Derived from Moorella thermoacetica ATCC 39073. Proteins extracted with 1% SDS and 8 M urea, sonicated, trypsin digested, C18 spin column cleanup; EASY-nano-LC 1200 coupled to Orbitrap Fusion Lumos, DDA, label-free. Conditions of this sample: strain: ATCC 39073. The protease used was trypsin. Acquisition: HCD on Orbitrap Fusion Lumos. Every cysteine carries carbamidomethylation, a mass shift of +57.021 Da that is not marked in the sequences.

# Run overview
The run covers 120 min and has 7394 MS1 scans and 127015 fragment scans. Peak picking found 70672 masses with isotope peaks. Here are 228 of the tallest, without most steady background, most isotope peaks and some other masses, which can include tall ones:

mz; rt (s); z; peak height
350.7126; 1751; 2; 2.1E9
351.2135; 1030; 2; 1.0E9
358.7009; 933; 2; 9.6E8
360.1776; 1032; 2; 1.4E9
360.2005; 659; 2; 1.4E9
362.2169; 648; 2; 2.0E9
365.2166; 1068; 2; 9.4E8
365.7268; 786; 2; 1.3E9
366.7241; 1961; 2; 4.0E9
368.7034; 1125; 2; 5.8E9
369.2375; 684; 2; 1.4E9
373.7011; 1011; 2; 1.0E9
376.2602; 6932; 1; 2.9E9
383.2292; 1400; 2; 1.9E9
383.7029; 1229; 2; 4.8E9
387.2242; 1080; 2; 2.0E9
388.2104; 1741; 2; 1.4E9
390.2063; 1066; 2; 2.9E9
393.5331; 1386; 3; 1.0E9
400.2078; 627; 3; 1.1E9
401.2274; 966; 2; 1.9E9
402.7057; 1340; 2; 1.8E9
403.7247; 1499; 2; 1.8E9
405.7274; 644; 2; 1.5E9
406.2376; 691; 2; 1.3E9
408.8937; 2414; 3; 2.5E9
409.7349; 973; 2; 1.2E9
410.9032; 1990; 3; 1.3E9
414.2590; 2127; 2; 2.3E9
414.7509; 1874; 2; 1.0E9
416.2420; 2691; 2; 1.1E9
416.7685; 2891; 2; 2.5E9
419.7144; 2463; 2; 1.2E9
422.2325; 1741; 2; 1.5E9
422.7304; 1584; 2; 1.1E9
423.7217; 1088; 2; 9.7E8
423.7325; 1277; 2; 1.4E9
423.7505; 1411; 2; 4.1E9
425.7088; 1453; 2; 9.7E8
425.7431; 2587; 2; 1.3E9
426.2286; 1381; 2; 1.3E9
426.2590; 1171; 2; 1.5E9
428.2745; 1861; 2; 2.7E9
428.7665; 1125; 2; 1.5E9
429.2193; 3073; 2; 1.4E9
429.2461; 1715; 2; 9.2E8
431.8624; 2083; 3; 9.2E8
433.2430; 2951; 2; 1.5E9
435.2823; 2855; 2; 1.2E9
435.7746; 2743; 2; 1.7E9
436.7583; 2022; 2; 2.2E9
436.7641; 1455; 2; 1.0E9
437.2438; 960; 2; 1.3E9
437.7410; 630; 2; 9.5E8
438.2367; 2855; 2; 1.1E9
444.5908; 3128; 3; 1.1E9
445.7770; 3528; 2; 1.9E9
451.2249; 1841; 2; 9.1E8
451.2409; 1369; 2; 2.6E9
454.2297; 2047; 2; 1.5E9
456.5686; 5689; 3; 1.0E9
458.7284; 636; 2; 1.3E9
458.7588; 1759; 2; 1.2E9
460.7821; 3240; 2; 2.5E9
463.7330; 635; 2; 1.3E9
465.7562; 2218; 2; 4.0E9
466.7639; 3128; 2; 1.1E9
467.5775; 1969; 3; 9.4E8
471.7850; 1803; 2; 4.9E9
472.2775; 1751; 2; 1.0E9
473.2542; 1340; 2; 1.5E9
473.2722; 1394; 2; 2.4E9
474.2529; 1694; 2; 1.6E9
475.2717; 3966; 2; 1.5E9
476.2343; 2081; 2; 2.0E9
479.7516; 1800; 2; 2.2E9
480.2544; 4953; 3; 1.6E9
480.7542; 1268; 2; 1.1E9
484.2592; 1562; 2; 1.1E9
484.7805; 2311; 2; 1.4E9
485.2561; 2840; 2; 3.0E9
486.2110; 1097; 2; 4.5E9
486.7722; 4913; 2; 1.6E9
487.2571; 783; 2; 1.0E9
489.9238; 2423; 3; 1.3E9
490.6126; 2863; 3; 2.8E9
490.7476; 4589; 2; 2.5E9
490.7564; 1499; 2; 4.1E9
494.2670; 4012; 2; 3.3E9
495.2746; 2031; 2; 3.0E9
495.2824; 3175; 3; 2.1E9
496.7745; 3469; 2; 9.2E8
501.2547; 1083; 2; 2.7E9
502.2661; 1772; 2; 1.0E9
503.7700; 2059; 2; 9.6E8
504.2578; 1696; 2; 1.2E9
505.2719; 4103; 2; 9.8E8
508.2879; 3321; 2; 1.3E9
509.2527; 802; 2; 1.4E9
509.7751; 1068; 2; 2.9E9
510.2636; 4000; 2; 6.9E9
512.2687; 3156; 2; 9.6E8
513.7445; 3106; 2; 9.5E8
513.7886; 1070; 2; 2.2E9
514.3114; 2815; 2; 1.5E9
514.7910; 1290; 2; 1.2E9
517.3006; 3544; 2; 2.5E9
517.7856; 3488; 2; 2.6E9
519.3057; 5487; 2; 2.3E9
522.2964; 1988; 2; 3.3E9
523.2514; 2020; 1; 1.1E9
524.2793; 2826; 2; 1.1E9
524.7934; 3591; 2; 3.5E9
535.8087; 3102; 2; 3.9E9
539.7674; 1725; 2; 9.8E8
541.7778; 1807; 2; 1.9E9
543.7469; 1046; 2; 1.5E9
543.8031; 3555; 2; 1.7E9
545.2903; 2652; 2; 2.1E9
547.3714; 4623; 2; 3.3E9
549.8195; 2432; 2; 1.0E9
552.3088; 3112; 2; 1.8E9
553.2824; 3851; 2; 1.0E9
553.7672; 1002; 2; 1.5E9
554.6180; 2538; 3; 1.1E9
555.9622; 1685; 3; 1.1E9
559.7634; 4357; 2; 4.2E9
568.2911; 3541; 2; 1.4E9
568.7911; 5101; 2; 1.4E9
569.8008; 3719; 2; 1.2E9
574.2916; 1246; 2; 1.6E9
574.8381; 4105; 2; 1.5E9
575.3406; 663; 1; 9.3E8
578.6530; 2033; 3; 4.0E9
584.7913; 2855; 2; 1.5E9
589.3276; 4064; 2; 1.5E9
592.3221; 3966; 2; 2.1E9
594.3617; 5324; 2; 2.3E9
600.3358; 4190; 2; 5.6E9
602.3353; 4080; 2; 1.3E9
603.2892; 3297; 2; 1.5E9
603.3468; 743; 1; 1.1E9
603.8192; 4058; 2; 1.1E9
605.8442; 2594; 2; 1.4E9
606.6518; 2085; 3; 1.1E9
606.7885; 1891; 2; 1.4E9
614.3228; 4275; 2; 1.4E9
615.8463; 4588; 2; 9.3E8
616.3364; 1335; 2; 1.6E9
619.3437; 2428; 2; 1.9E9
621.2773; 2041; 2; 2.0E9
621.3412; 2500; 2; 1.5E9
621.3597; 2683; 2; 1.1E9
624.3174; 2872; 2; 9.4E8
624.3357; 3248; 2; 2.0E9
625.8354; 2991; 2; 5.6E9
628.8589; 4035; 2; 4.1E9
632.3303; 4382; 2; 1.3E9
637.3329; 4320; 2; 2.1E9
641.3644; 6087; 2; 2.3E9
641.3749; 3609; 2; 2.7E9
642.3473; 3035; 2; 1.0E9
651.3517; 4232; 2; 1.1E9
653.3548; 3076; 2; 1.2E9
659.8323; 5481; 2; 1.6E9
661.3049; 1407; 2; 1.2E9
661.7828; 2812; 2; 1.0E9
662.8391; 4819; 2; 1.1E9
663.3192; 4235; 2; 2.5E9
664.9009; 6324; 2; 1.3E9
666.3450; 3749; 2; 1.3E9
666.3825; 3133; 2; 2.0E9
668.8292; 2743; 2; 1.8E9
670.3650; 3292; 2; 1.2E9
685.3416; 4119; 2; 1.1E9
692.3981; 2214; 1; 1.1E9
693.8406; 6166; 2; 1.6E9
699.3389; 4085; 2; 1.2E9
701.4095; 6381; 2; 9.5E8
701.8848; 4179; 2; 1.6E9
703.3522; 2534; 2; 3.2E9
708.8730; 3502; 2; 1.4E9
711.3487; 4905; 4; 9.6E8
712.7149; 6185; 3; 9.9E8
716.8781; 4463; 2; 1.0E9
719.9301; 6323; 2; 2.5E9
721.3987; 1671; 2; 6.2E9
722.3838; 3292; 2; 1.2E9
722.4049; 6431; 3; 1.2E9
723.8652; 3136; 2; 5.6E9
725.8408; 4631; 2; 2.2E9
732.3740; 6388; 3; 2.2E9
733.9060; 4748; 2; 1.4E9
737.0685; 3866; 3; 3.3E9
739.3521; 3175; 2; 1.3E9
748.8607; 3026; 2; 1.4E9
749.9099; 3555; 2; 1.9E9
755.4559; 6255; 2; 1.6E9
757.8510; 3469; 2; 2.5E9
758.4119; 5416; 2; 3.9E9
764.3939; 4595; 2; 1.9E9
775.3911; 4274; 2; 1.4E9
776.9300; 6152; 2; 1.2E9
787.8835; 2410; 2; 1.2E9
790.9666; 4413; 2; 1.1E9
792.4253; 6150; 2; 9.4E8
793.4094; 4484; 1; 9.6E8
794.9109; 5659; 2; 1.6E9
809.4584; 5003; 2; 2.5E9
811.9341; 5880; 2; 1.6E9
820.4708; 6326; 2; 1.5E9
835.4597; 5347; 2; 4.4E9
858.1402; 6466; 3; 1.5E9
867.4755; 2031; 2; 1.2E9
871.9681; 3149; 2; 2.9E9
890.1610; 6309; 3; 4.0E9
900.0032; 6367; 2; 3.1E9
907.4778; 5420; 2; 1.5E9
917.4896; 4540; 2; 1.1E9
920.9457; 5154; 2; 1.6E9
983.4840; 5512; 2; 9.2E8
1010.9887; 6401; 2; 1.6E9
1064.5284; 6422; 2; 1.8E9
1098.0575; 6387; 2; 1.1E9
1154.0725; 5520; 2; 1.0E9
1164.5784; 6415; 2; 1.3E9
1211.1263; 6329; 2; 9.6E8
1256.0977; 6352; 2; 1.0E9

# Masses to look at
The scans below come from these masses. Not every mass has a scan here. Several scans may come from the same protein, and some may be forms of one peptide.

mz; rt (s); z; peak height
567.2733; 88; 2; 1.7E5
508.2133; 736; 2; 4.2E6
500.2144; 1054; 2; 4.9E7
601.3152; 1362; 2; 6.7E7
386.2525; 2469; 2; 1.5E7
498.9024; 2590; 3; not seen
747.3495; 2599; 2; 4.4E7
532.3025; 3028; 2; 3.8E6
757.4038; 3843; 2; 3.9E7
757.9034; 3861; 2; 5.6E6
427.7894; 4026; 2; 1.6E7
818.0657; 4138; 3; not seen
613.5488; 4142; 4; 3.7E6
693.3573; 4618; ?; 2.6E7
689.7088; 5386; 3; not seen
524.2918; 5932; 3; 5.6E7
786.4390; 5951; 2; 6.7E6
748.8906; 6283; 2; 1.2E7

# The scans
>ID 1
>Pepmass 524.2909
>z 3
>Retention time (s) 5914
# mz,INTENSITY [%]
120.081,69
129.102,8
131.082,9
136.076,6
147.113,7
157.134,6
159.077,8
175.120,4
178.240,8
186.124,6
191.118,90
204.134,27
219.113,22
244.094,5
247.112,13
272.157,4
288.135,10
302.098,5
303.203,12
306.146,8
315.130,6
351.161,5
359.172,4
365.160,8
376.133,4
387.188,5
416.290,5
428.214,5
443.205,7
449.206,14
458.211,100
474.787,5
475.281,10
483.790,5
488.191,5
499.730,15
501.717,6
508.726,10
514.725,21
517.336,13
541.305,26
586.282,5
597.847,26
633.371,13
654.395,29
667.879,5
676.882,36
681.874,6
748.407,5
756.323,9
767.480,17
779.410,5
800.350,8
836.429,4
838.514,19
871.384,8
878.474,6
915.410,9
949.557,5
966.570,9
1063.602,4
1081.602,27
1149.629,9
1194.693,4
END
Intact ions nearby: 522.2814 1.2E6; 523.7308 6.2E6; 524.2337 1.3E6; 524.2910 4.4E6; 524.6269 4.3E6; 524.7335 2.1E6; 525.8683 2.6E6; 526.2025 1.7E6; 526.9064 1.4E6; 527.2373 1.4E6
Match: AFSAIDQAIHTLVGK - confident, 99%
From: Methyl-accepting chemotaxis sensory transducer (Moth_0740, Q2RKI1)
Annotation: y1 at 147.113, y2 at 204.134, y3 at 303.203, y4 at 416.290, y5 at 517.336, y6 at 654.395, y7 at 767.480, y8 at 838.514, y9 at 966.570, y9^2 at 483.790, y10 at 1081.602, y10^2 at 541.305, y11 at 1194.693, y11^2 at 597.847, y12^2 at 633.371, y13^2 at 676.882, b2 at 219.113, b3 at 306.146, y1-18 at 129.102, y2-18 at 186.124, y9-17 at 949.557, y9-18^2 at 474.787, y9-17^2 at 475.281, y13-18^2 at 667.879, b3-18 at 288.135, b4-18 at 359.172, a2 at 191.118, internal-SA-28 at 131.082, internal-SA at 159.077, internal-DQ at 244.094, internal-DQA at 315.130, internal-SAID at 387.188, internal-AIDQ at 428.214, imm F at 120.081

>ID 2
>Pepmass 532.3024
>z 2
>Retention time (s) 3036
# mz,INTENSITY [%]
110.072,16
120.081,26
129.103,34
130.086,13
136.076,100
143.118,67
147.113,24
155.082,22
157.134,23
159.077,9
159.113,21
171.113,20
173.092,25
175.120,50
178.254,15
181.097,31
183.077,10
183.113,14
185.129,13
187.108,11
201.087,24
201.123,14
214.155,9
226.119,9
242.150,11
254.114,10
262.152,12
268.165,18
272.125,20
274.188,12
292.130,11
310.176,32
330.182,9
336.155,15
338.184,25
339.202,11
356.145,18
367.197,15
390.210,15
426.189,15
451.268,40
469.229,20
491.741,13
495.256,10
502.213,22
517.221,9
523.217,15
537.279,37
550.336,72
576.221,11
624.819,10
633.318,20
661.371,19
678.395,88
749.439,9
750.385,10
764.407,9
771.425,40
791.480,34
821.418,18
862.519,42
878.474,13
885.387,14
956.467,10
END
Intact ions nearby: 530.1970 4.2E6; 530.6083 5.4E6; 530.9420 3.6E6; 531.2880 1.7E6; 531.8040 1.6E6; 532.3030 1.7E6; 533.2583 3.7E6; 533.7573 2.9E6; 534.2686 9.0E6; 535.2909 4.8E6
Match: no reliable match
Several fragments fit a peptide of similar m/z: EAALQVIYR/2 at m/z 531.80, with y1 at 175.120, b2 at 201.087, b3 at 272.125, y2 at 338.184, y3 at 451.268, y4 at 550.336, y5 at 678.395, y6 at 791.480, y7 at 862.519

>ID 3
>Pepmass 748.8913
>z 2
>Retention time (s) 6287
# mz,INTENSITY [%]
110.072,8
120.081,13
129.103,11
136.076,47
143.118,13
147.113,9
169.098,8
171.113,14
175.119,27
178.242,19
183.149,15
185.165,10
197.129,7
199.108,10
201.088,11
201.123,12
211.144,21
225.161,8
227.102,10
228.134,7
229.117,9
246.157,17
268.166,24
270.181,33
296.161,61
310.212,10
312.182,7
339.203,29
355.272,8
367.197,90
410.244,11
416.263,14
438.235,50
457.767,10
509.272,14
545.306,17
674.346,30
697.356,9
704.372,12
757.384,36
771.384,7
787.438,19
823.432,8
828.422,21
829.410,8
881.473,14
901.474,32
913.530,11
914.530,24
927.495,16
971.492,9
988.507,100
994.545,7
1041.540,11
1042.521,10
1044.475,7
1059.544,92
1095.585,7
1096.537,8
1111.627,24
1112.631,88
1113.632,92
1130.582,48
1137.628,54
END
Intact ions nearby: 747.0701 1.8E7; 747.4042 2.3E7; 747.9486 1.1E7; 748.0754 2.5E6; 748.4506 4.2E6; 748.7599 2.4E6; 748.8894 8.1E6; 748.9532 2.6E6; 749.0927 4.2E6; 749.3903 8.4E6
Match: (pyro)-QLAAAASNLEEAVAR - confident, 99%
From: Methyl-accepting chemotaxis sensory transducer (Moth_0740, Q2RKI1)
Annotation: y1 at 175.119, y2 at 246.157, y4 at 416.263, y5 at 545.306, y6 at 674.346, y7 at 787.438, y8 at 901.474, y9 at 988.507, y10 at 1059.544, y11 at 1130.582, b3 at 296.161, b4 at 367.197, b5 at 438.235, b6 at 509.272, b9 at 823.432, y10-18 at 1041.540, y10-17 at 1042.521, a2 at 197.129, a3 at 268.166, a4 at 339.203, internal-AV-28 at 143.118, internal-AV at 171.113, internal-EA at 201.088, internal-NL at 228.134

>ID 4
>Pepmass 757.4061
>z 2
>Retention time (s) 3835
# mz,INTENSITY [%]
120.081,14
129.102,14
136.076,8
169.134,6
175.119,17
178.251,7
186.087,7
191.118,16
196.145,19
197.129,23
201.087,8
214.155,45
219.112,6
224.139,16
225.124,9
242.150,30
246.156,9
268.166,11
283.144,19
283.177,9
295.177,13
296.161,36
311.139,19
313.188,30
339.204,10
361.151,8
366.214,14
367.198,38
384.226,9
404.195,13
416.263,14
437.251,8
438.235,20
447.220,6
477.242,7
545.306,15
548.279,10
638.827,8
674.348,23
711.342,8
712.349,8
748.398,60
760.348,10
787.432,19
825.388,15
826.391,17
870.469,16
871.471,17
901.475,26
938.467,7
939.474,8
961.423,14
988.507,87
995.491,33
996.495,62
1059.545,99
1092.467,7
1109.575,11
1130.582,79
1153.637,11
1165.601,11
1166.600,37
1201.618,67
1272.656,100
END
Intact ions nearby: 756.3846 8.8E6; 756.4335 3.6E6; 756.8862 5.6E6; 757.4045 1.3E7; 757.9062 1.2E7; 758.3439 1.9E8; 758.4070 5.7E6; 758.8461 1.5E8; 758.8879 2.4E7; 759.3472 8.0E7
Relative to scan 3, the neutral mass is about 17.03 Da heavier. Recurring here: that scan's y4, y5, y6, y7, y8, y9, y10 and y11. Moved by the same mass: scan 3's b3 to 313.188, b4 to 384.226.
Match: QLAAAASNLEEAVAR - confident, 99%
From: Methyl-accepting chemotaxis sensory transducer (Moth_0740, Q2RKI1)
Annotation: y1 at 175.119, y2 at 246.156, y4 at 416.263, y5 at 545.306, y6 at 674.348, y7 at 787.432, y8 at 901.475, y9 at 988.507, y10 at 1059.545, y11 at 1130.582, y12 at 1201.618, y13 at 1272.656, b2 at 242.150, b3 at 313.188, b4 at 384.226, b2-18 at 224.139, b2-17 at 225.124, b3-18 at 295.177, b3-17 at 296.161, b4-18 at 366.214, b4-17 at 367.198, b5-18 at 437.251, b5-17 at 438.235, a2 at 214.155, p-18^2 at 748.398, internal-EA at 201.087
Probably mixed in: AFQGIGLNYATSNR/2 at m/z 756.39, with b2 at 219.112, b4 at 404.195, y4 at 477.242, y5 at 548.279, y6 at 711.342, y7 at 825.388, y8 at 938.467, y9 at 995.491, y11 at 1165.601

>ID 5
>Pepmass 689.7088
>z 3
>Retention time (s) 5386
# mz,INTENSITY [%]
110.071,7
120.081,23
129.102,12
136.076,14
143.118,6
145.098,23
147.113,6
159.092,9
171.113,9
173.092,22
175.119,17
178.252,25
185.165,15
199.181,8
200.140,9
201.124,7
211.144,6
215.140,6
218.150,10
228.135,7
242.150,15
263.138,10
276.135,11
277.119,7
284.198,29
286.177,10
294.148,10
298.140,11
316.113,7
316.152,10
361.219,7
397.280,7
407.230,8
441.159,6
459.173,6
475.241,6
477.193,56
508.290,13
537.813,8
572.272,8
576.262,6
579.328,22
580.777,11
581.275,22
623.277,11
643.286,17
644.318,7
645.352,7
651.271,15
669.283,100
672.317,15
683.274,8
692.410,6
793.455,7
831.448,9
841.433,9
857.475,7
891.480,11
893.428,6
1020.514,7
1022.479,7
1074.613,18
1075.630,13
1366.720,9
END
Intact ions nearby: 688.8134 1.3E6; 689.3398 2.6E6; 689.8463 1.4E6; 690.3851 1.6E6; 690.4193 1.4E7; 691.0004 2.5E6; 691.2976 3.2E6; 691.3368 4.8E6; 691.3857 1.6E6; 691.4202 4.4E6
Match: no confident match

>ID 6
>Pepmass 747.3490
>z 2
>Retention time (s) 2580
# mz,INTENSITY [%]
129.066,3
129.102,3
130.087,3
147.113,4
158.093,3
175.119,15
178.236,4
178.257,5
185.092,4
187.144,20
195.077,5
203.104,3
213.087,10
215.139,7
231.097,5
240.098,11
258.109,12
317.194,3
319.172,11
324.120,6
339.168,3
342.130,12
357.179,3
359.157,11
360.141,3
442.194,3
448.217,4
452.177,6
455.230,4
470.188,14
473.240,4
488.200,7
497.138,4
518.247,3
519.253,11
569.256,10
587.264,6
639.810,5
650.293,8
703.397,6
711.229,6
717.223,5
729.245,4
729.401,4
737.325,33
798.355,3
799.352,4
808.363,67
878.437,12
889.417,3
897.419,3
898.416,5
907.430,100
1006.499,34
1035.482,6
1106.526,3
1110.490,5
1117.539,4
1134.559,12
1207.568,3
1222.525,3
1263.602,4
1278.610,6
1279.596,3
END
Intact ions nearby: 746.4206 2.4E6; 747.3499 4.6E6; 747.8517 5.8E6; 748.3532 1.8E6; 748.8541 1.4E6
Match: ETEQVVASMAEGSR - confident, 99%
From: Methyl-accepting chemotaxis sensory transducer (Moth_0740, Q2RKI1)
Annotation: y1 at 175.119, y3 at 319.172, y4 at 448.217, y5 at 519.253, y6 at 650.293, y7 at 737.325, y8 at 808.363, y9 at 907.430, y10 at 1006.499, y11 at 1134.559, y12 at 1263.602, b2 at 231.097, b3 at 360.141, b4 at 488.200, b5 at 587.264, y1-17 at 158.093, y9-18 at 889.417, y11-17 at 1117.539, b2-18 at 213.087, b3-18 at 342.130, b4-18 at 470.188, b5-18 at 569.256, a2 at 203.104, internal-EQ-18 at 240.098, internal-EQ at 258.109, internal-EQV-18 at 339.168, internal-EQV at 357.179, internal-TEQ at 359.157

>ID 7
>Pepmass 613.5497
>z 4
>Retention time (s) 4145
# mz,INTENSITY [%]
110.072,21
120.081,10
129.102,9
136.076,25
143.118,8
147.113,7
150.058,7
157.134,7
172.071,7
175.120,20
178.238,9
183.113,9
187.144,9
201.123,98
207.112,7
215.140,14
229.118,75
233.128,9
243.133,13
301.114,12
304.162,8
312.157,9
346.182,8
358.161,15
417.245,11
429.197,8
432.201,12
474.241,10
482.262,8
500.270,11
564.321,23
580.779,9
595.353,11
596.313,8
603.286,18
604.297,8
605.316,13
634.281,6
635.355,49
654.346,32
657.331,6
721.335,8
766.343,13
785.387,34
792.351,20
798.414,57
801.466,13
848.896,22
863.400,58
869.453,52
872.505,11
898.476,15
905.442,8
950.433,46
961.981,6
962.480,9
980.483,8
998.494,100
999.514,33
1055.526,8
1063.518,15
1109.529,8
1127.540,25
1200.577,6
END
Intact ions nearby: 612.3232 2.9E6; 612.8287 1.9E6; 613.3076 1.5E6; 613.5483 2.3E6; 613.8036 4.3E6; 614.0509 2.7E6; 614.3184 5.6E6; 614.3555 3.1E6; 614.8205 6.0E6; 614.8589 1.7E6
Match: VENGELILHDMHISPYEQGNR - confident, 99%
From: SsrA-binding protein (smpB, Q2RLS9)
Annotation: y1 at 175.120, y3 at 346.182, y4 at 474.241, y5 at 603.286, y6 at 766.343, y7 at 863.400, y7^2 at 432.201, y8 at 950.433, y9 at 1063.518, y10 at 1200.577, y13^2 at 792.351, y14^2 at 848.896, y15^2 at 905.442, y16^2 at 961.981, b2 at 229.118, a2 at 201.123, internal-ENG at 301.114, imm H at 110.072, imm Y at 136.076, y16^2 M+1 at 962.480
Probably mixed in: VEEAYAFLER/2 at m/z 613.81, with y2 at 304.162, b3 at 358.161, y3 at 417.245, b4 at 429.197, y5 at 635.355, y6 at 798.414, y7 at 869.453, y8 at 998.494, y9 at 1127.540

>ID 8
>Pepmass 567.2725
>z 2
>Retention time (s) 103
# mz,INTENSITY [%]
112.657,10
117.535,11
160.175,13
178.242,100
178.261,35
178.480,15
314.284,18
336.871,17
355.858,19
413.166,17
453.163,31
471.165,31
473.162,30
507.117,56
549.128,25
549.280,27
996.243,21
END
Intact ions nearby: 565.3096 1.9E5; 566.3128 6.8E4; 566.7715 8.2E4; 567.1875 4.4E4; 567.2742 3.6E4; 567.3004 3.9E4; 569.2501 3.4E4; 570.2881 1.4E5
Match: no peptide assigned

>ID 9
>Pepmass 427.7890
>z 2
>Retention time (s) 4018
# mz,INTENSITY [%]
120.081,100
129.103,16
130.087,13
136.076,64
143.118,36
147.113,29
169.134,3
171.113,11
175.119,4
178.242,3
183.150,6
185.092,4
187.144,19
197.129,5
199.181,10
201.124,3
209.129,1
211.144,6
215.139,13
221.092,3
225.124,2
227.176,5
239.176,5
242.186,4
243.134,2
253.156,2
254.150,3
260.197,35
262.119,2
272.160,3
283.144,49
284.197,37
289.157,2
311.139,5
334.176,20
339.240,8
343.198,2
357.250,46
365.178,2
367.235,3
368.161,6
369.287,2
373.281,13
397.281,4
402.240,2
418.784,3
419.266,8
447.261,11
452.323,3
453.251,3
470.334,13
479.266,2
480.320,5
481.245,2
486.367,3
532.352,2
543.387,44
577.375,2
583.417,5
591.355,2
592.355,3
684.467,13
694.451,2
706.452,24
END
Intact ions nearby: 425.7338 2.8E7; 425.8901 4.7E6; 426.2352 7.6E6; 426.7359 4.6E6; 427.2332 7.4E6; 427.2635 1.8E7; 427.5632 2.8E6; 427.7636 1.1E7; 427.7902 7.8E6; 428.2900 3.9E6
Match: GLTLIPLK - confident, 99%
From: SsrA-binding protein (smpB, Q2RLS9)
Annotation: y1 at 147.113, y2 at 260.197, y3 at 357.250, y4 at 470.334, y5 at 583.417, y6 at 684.467, b2 at 171.113, b3 at 272.160, y1-18 at 129.103, y1-17 at 130.087, y2-18 at 242.186, y3-18 at 339.240, y4-18 at 452.323, b3-18 at 254.150, b4-18 at 367.235, b5-18 at 480.320, b6-18 at 577.375, a2 at 143.118, p-18^2 at 418.784
Probably mixed in: FYGIIIK/2 at m/z 427.26, with b2 at 311.139, b3 at 368.161, y3 at 373.281, b4 at 481.245, y4 at 486.367, y5 at 543.387, y6 at 706.452

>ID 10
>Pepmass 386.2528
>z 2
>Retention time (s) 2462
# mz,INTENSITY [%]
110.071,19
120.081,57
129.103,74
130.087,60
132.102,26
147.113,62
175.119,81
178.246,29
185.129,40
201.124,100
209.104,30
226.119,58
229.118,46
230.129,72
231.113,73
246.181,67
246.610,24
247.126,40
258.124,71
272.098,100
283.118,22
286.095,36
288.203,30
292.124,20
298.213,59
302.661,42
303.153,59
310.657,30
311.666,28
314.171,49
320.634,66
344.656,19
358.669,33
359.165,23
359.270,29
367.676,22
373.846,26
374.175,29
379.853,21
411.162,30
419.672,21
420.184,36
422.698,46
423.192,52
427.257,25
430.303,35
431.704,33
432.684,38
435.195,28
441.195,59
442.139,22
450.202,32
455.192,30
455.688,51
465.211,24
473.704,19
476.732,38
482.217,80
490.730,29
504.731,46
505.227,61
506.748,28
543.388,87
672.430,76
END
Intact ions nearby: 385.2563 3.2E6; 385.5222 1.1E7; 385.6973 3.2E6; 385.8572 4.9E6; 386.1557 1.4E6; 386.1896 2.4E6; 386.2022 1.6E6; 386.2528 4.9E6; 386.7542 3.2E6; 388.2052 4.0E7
Match: VELALVK - confident, 99%
From: SsrA-binding protein (smpB, Q2RLS9)
Annotation: y1 at 147.113, y2 at 246.181, y3 at 359.270, y4 at 430.303, y5 at 543.388, y6 at 672.430, b2 at 229.118, y1-18 at 129.103, y1-17 at 130.087, a2 at 201.124, internal-LAL at 298.213, internal-ELA at 314.171, internal-ELAL at 427.257

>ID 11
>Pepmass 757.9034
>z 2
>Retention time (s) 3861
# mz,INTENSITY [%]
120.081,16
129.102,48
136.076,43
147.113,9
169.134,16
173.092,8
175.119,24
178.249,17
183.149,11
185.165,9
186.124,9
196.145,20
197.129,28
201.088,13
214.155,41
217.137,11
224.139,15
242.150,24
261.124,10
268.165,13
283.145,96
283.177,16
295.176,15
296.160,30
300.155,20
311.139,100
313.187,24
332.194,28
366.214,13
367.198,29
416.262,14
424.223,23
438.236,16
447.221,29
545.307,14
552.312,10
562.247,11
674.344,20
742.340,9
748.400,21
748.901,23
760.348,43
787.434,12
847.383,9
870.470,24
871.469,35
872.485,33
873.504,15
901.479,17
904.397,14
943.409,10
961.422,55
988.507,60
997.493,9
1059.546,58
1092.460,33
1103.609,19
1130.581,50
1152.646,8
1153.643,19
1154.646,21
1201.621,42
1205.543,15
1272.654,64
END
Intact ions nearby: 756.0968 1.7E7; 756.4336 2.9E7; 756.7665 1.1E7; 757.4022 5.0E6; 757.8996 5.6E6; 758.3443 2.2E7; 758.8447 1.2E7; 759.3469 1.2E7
Match: QLAAAASNLEEAVAR picked at isotope +1 - confident, 99%
From: Methyl-accepting chemotaxis sensory transducer (Moth_0740, Q2RKI1)
Annotation: y1 at 175.119, y4 at 416.262, y5 at 545.307, y6 at 674.344, y7 at 787.434, y8 at 901.479, y9 at 988.507, y10 at 1059.546, y11 at 1130.581, y12 at 1201.621, y13 at 1272.654, b2 at 242.150, b3 at 313.187, b2-18 at 224.139, b3-18 at 295.176, b3-17 at 296.160, b4-18 at 366.214, b4-17 at 367.198, b5-17 at 438.236, a2 at 214.155, p-18^2 at 748.400, internal-EAV at 300.155, p-18^2 M+1 at 748.901

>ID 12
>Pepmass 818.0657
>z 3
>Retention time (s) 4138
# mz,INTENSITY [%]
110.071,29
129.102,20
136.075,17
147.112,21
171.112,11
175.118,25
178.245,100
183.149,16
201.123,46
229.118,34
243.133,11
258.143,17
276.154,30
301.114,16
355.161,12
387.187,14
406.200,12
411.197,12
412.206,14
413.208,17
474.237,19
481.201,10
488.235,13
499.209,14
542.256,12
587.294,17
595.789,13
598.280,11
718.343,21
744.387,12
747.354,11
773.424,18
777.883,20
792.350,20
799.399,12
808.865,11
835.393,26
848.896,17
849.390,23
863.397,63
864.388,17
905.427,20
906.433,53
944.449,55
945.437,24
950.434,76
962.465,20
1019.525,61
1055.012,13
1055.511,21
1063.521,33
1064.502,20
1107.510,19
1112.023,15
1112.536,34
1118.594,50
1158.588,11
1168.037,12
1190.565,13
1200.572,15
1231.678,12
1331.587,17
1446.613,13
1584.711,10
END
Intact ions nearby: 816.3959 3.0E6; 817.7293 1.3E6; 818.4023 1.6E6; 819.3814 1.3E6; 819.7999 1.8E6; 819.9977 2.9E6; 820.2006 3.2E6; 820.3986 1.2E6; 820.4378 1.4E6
Match: VENGELILHDMHISPYEQGNR picked at isotope +1 - fairly confident, 95%
From: SsrA-binding protein (smpB, Q2RLS9)
Annotation: y1 at 175.118, y4 at 474.237, y7 at 863.397, y8 at 950.434, y9 at 1063.521, y10 at 1200.572, y13^2 at 792.350, y14^2 at 848.896, y15^2 at 905.427, y18^2 at 1055.012, y19^2 at 1112.023, b2 at 229.118, y20-17^2 at 1168.037, a2 at 201.123, internal-ENG at 301.114, imm H at 110.071, imm Y at 136.075, y18^2 M+1 at 1055.511

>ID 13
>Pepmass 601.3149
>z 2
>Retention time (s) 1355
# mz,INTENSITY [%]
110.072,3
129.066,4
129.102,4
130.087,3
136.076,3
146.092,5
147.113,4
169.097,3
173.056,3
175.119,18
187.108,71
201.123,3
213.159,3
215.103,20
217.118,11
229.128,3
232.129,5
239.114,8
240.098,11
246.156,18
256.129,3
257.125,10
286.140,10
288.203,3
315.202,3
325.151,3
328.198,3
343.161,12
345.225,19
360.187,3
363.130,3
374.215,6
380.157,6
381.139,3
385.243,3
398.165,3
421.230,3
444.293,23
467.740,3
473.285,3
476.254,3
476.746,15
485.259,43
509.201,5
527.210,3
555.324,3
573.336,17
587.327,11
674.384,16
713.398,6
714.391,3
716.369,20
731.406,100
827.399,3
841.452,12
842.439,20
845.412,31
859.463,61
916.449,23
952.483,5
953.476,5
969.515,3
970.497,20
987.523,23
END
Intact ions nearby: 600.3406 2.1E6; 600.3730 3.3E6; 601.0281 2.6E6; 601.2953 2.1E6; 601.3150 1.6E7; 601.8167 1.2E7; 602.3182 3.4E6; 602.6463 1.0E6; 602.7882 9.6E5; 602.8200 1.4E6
Match: DVQQGTEVVAR - confident, 99%
From: Methyl-accepting chemotaxis sensory transducer (Moth_0740, Q2RKI1)
Annotation: y1 at 175.119, y2 at 246.156, y3 at 345.225, y4 at 444.293, y5 at 573.336, y6 at 674.384, y7 at 731.406, y8 at 859.463, y9 at 987.523, b2 at 215.103, b3 at 343.161, y2-17 at 229.128, y3-17 at 328.198, y5-18 at 555.324, y7-18 at 713.398, y8-18 at 841.452, y8-17 at 842.439, y8-18^2 at 421.230, y9-18 at 969.515, y9-17 at 970.497, y9-18^2 at 485.259, b3-18 at 325.151, a2 at 187.108, internal-QQ at 257.125
Probably mixed in: GDLAEENVQAR/2 at m/z 601.29, with b2 at 173.056, b3 at 286.140, y3 at 374.215, y4 at 473.285, y5 at 587.327, y6 at 716.369, y7 at 845.412, y8 at 916.449

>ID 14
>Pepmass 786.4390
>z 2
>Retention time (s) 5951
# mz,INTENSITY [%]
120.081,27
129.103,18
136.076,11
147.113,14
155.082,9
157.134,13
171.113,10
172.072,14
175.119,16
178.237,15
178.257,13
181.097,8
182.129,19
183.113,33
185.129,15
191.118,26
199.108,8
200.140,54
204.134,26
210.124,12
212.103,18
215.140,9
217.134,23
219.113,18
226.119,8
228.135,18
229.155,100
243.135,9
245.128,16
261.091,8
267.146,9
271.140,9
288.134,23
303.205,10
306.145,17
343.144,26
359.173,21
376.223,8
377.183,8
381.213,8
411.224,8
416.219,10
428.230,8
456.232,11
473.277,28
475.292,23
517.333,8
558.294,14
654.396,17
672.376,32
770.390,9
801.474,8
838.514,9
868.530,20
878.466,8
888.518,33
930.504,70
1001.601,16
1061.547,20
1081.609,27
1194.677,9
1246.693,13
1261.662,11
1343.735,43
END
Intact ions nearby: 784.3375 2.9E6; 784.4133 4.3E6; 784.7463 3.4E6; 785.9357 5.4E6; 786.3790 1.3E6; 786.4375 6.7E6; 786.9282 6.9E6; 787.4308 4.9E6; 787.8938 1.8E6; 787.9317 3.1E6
Match: AFSAIDQAIHTLVGK picked at isotope +1 - confident, 99%
From: Methyl-accepting chemotaxis sensory transducer (Moth_0740, Q2RKI1)
Annotation: y1 at 147.113, y2 at 204.134, y3 at 303.205, y5 at 517.333, y6 at 654.396, y8 at 838.514, y10 at 1081.609, y11 at 1194.677, b2 at 219.113, b3 at 306.145, b4 at 377.183, y1-18 at 129.103, b3-18 at 288.134, b4-18 at 359.173, a2 at 191.118, imm F at 120.081

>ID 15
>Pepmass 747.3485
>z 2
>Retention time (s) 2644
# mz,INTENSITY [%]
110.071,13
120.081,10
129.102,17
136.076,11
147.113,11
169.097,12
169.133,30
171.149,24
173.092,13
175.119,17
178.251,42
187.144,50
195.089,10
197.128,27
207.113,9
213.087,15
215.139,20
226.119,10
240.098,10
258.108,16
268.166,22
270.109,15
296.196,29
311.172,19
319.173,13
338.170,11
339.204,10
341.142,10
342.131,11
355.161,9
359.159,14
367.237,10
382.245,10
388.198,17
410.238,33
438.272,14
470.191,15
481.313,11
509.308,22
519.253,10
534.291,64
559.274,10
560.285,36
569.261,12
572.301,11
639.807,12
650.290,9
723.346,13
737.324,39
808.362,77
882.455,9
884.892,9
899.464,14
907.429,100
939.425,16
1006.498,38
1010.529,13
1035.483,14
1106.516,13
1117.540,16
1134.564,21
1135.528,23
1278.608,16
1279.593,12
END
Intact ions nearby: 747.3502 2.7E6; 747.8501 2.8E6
The same precursor as scan 6. The peaks in common include that scan's y3, y5, y6, y7, y8, y9, y10 and y11.
Match: ETEQVVASMAEGSR - confident, 99%
From: Methyl-accepting chemotaxis sensory transducer (Moth_0740, Q2RKI1)
Annotation: y1 at 175.119, y3 at 319.173, y5 at 519.253, y6 at 650.290, y7 at 737.324, y8 at 808.362, y9 at 907.429, y10 at 1006.498, y11 at 1134.564, y11-17 at 1117.540, y11-17^2 at 559.274, b2-18 at 213.087, b3-18 at 342.131, b4-18 at 470.191, b5-18 at 569.261, internal-AEG-18 at 240.098, internal-AEG at 258.108, internal-TEQ at 359.159

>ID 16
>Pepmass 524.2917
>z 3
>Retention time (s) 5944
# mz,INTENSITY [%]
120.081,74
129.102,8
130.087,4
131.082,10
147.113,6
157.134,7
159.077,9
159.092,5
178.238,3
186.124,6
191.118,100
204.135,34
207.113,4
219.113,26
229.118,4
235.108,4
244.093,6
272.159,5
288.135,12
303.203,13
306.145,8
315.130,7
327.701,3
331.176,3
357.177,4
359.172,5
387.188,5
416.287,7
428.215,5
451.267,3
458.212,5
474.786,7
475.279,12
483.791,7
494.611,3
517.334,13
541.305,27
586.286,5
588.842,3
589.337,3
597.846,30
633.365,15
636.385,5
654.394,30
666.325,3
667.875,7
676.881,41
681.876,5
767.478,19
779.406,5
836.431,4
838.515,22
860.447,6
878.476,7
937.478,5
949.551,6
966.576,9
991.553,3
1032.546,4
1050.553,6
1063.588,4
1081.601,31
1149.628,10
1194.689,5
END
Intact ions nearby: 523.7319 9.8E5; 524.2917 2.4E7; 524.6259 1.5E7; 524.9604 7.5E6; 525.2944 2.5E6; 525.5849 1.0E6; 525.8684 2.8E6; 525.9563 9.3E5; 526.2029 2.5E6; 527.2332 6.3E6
Same precursor as scan 1. Recurring here: scan 1's y9, y9^2, y10, y10^2, y11, y11^2, y12^2 and y13^2.
Match: AFSAIDQAIHTLVGK - confident, 99%
From: Methyl-accepting chemotaxis sensory transducer (Moth_0740, Q2RKI1)
Annotation: y1 at 147.113, y2 at 204.135, y3 at 303.203, y4 at 416.287, y5 at 517.334, y6 at 654.394, y6^2 at 327.701, y7 at 767.478, y8 at 838.515, y9 at 966.576, y9^2 at 483.791, y10 at 1081.601, y10^2 at 541.305, y11 at 1194.689, y11^2 at 597.846, y12^2 at 633.365, y13^2 at 676.881, b2 at 219.113, b3 at 306.145, y1-18 at 129.102, y1-17 at 130.087, y2-18 at 186.124, y6-18 at 636.385, y9-17 at 949.551, y9-18^2 at 474.786, y9-17^2 at 475.279, y10-18 at 1063.588, y11-18^2 at 588.842, y11-17^2 at 589.337, y13-18^2 at 667.875, b3-18 at 288.135, b4-18 at 359.172, a2 at 191.118, internal-SA-28 at 131.082, internal-SA at 159.077, internal-FS-28 at 207.113, internal-ID at 229.118, internal-FS at 235.108, internal-DQ at 244.093, internal-SAI at 272.159, internal-DQA at 315.130, internal-IDQ at 357.177, internal-SAID at 387.188, internal-AIDQ at 428.215, internal-HTLV at 451.267, imm F at 120.081

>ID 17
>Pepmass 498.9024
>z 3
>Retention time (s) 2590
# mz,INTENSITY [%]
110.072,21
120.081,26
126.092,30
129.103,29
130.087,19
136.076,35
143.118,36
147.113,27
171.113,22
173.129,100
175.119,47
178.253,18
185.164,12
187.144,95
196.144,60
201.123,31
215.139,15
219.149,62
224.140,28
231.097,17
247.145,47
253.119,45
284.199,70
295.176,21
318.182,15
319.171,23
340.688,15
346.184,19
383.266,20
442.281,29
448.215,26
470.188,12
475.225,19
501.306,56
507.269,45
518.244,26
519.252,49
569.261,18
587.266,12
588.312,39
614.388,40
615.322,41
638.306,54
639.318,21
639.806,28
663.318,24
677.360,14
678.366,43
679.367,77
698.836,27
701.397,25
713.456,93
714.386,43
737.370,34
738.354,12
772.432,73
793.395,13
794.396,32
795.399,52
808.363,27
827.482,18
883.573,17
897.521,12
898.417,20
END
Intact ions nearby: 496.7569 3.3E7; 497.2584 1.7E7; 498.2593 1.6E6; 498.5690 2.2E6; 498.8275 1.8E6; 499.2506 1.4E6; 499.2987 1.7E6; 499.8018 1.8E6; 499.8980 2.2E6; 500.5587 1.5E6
Match: ETEQVVASMAEGSR picked at isotope +1 - fairly confident, 90%
From: Methyl-accepting chemotaxis sensory transducer (Moth_0740, Q2RKI1)
Annotation: y1 at 175.119, y3 at 319.171, y4 at 448.215, y5 at 519.252, y8 at 808.363, b2 at 231.097, b5 at 587.266, b4-18 at 470.188, b5-18 at 569.261

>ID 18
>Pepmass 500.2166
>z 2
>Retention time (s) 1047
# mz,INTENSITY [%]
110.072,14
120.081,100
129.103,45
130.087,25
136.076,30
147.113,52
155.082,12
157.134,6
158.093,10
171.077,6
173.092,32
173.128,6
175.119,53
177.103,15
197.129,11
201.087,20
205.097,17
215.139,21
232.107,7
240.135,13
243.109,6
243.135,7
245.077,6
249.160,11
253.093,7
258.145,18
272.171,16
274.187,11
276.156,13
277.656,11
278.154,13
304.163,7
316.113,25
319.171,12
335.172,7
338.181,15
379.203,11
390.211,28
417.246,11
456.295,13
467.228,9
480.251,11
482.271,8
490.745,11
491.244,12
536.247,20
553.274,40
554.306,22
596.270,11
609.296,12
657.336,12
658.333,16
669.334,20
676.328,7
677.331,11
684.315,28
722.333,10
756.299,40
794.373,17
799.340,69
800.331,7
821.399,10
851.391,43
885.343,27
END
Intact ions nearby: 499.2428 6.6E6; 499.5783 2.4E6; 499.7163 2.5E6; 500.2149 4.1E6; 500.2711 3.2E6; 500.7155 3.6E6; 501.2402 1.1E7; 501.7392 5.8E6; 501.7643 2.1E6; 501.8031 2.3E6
Match: AEDMYAGSR - confident, 99%
From: Methyl-accepting chemotaxis sensory transducer (Moth_0740, Q2RKI1)
Annotation: y1 at 175.119, y3 at 319.171, y4 at 390.211, y5 at 553.274, y6 at 684.315, y7 at 799.340, b2 at 201.087, b3 at 316.113, y1-17 at 158.093, y5-17 at 536.247, a2 at 173.092, imm Y at 136.076
Probably mixed in: FGGQETTMK/2 at m/z 499.73, with y1 at 147.113, b2 at 205.097, y2 at 278.154, y3 at 379.203, y4 at 480.251, y5 at 609.296, y7 at 794.373, y8 at 851.391

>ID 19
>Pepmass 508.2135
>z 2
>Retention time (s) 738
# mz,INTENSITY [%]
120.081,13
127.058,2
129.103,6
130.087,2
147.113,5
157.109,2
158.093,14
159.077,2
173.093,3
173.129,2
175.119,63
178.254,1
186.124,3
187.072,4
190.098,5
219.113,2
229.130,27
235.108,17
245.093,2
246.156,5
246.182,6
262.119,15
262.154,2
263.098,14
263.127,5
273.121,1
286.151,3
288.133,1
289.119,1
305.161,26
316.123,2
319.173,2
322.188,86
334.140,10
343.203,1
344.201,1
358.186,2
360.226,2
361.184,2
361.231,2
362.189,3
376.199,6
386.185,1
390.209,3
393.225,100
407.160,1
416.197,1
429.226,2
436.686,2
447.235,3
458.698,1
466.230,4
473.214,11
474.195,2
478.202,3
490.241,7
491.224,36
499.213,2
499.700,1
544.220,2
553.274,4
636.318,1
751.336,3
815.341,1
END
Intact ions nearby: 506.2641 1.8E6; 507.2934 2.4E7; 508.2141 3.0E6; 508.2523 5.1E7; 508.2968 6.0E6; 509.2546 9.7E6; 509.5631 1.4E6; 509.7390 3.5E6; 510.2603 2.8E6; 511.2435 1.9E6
Relative to scan 18, this peptide measures about 15.99 Da heavier. The peaks in common include that scan's y1, y3, y4 and y5. Shifted by that mass: that scan's y7 to 815.341.
Match: AEDM(ox)YAGSR - confident, 99%
From: Methyl-accepting chemotaxis sensory transducer (Moth_0740, Q2RKI1)
Annotation: y1 at 175.119, y2 at 262.154, y3 at 319.173, y4 at 390.209, y5 at 553.274, y7 at 815.341, y1-18 at 157.109, y1-17 at 158.093, y7-64 at 751.336, a2 at 173.093, p-18^2 at 499.213, p-17^2 at 499.700

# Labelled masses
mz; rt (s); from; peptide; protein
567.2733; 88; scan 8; no label; -
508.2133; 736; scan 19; AEDM(ox)YAGSR; Methyl-accepting chemotaxis sensory transducer (Q2RKI1)
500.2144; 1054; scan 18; AEDMYAGSR; Methyl-accepting chemotaxis sensory transducer (Q2RKI1)
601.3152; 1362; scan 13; DVQQGTEVVAR; Methyl-accepting chemotaxis sensory transducer (Q2RKI1)
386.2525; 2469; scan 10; VELALVK; smpB
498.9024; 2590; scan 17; ETEQVVASMAEGSR picked at isotope +1; Methyl-accepting chemotaxis sensory transducer (Q2RKI1)
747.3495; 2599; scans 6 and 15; ETEQVVASMAEGSR; Methyl-accepting chemotaxis sensory transducer (Q2RKI1)
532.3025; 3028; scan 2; no label; -
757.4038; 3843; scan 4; QLAAAASNLEEAVAR; Methyl-accepting chemotaxis sensory transducer (Q2RKI1)
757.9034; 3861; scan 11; QLAAAASNLEEAVAR picked at isotope +1; Methyl-accepting chemotaxis sensory transducer (Q2RKI1)
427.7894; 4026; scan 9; GLTLIPLK; smpB
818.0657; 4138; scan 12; VENGELILHDMHISPYEQGNR picked at isotope +1; smpB
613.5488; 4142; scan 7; VENGELILHDMHISPYEQGNR; smpB
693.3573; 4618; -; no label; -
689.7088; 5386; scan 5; no label; -
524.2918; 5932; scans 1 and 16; AFSAIDQAIHTLVGK; Methyl-accepting chemotaxis sensory transducer (Q2RKI1)
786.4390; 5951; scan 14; AFSAIDQAIHTLVGK picked at isotope +1; Methyl-accepting chemotaxis sensory transducer (Q2RKI1)
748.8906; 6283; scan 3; (pyro)-QLAAAASNLEEAVAR; Methyl-accepting chemotaxis sensory transducer (Q2RKI1)

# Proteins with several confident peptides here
- Scans 1, 3, 4, 6, 11, 13, 14, 15, 16, 17, 18 and 19: 5 peptides of Methyl-accepting chemotaxis sensory transducer (Moth_0740, Q2RKI1). These scans cover residues 478-502, 506-520, 528-536 and 579-593 of its 596 residues.
- Scans 7, 9, 10 and 12: 3 peptides of SsrA-binding protein (smpB, Q2RLS9). These scans cover residues 52-72, 101-108 and 119-125 of its 155 residues.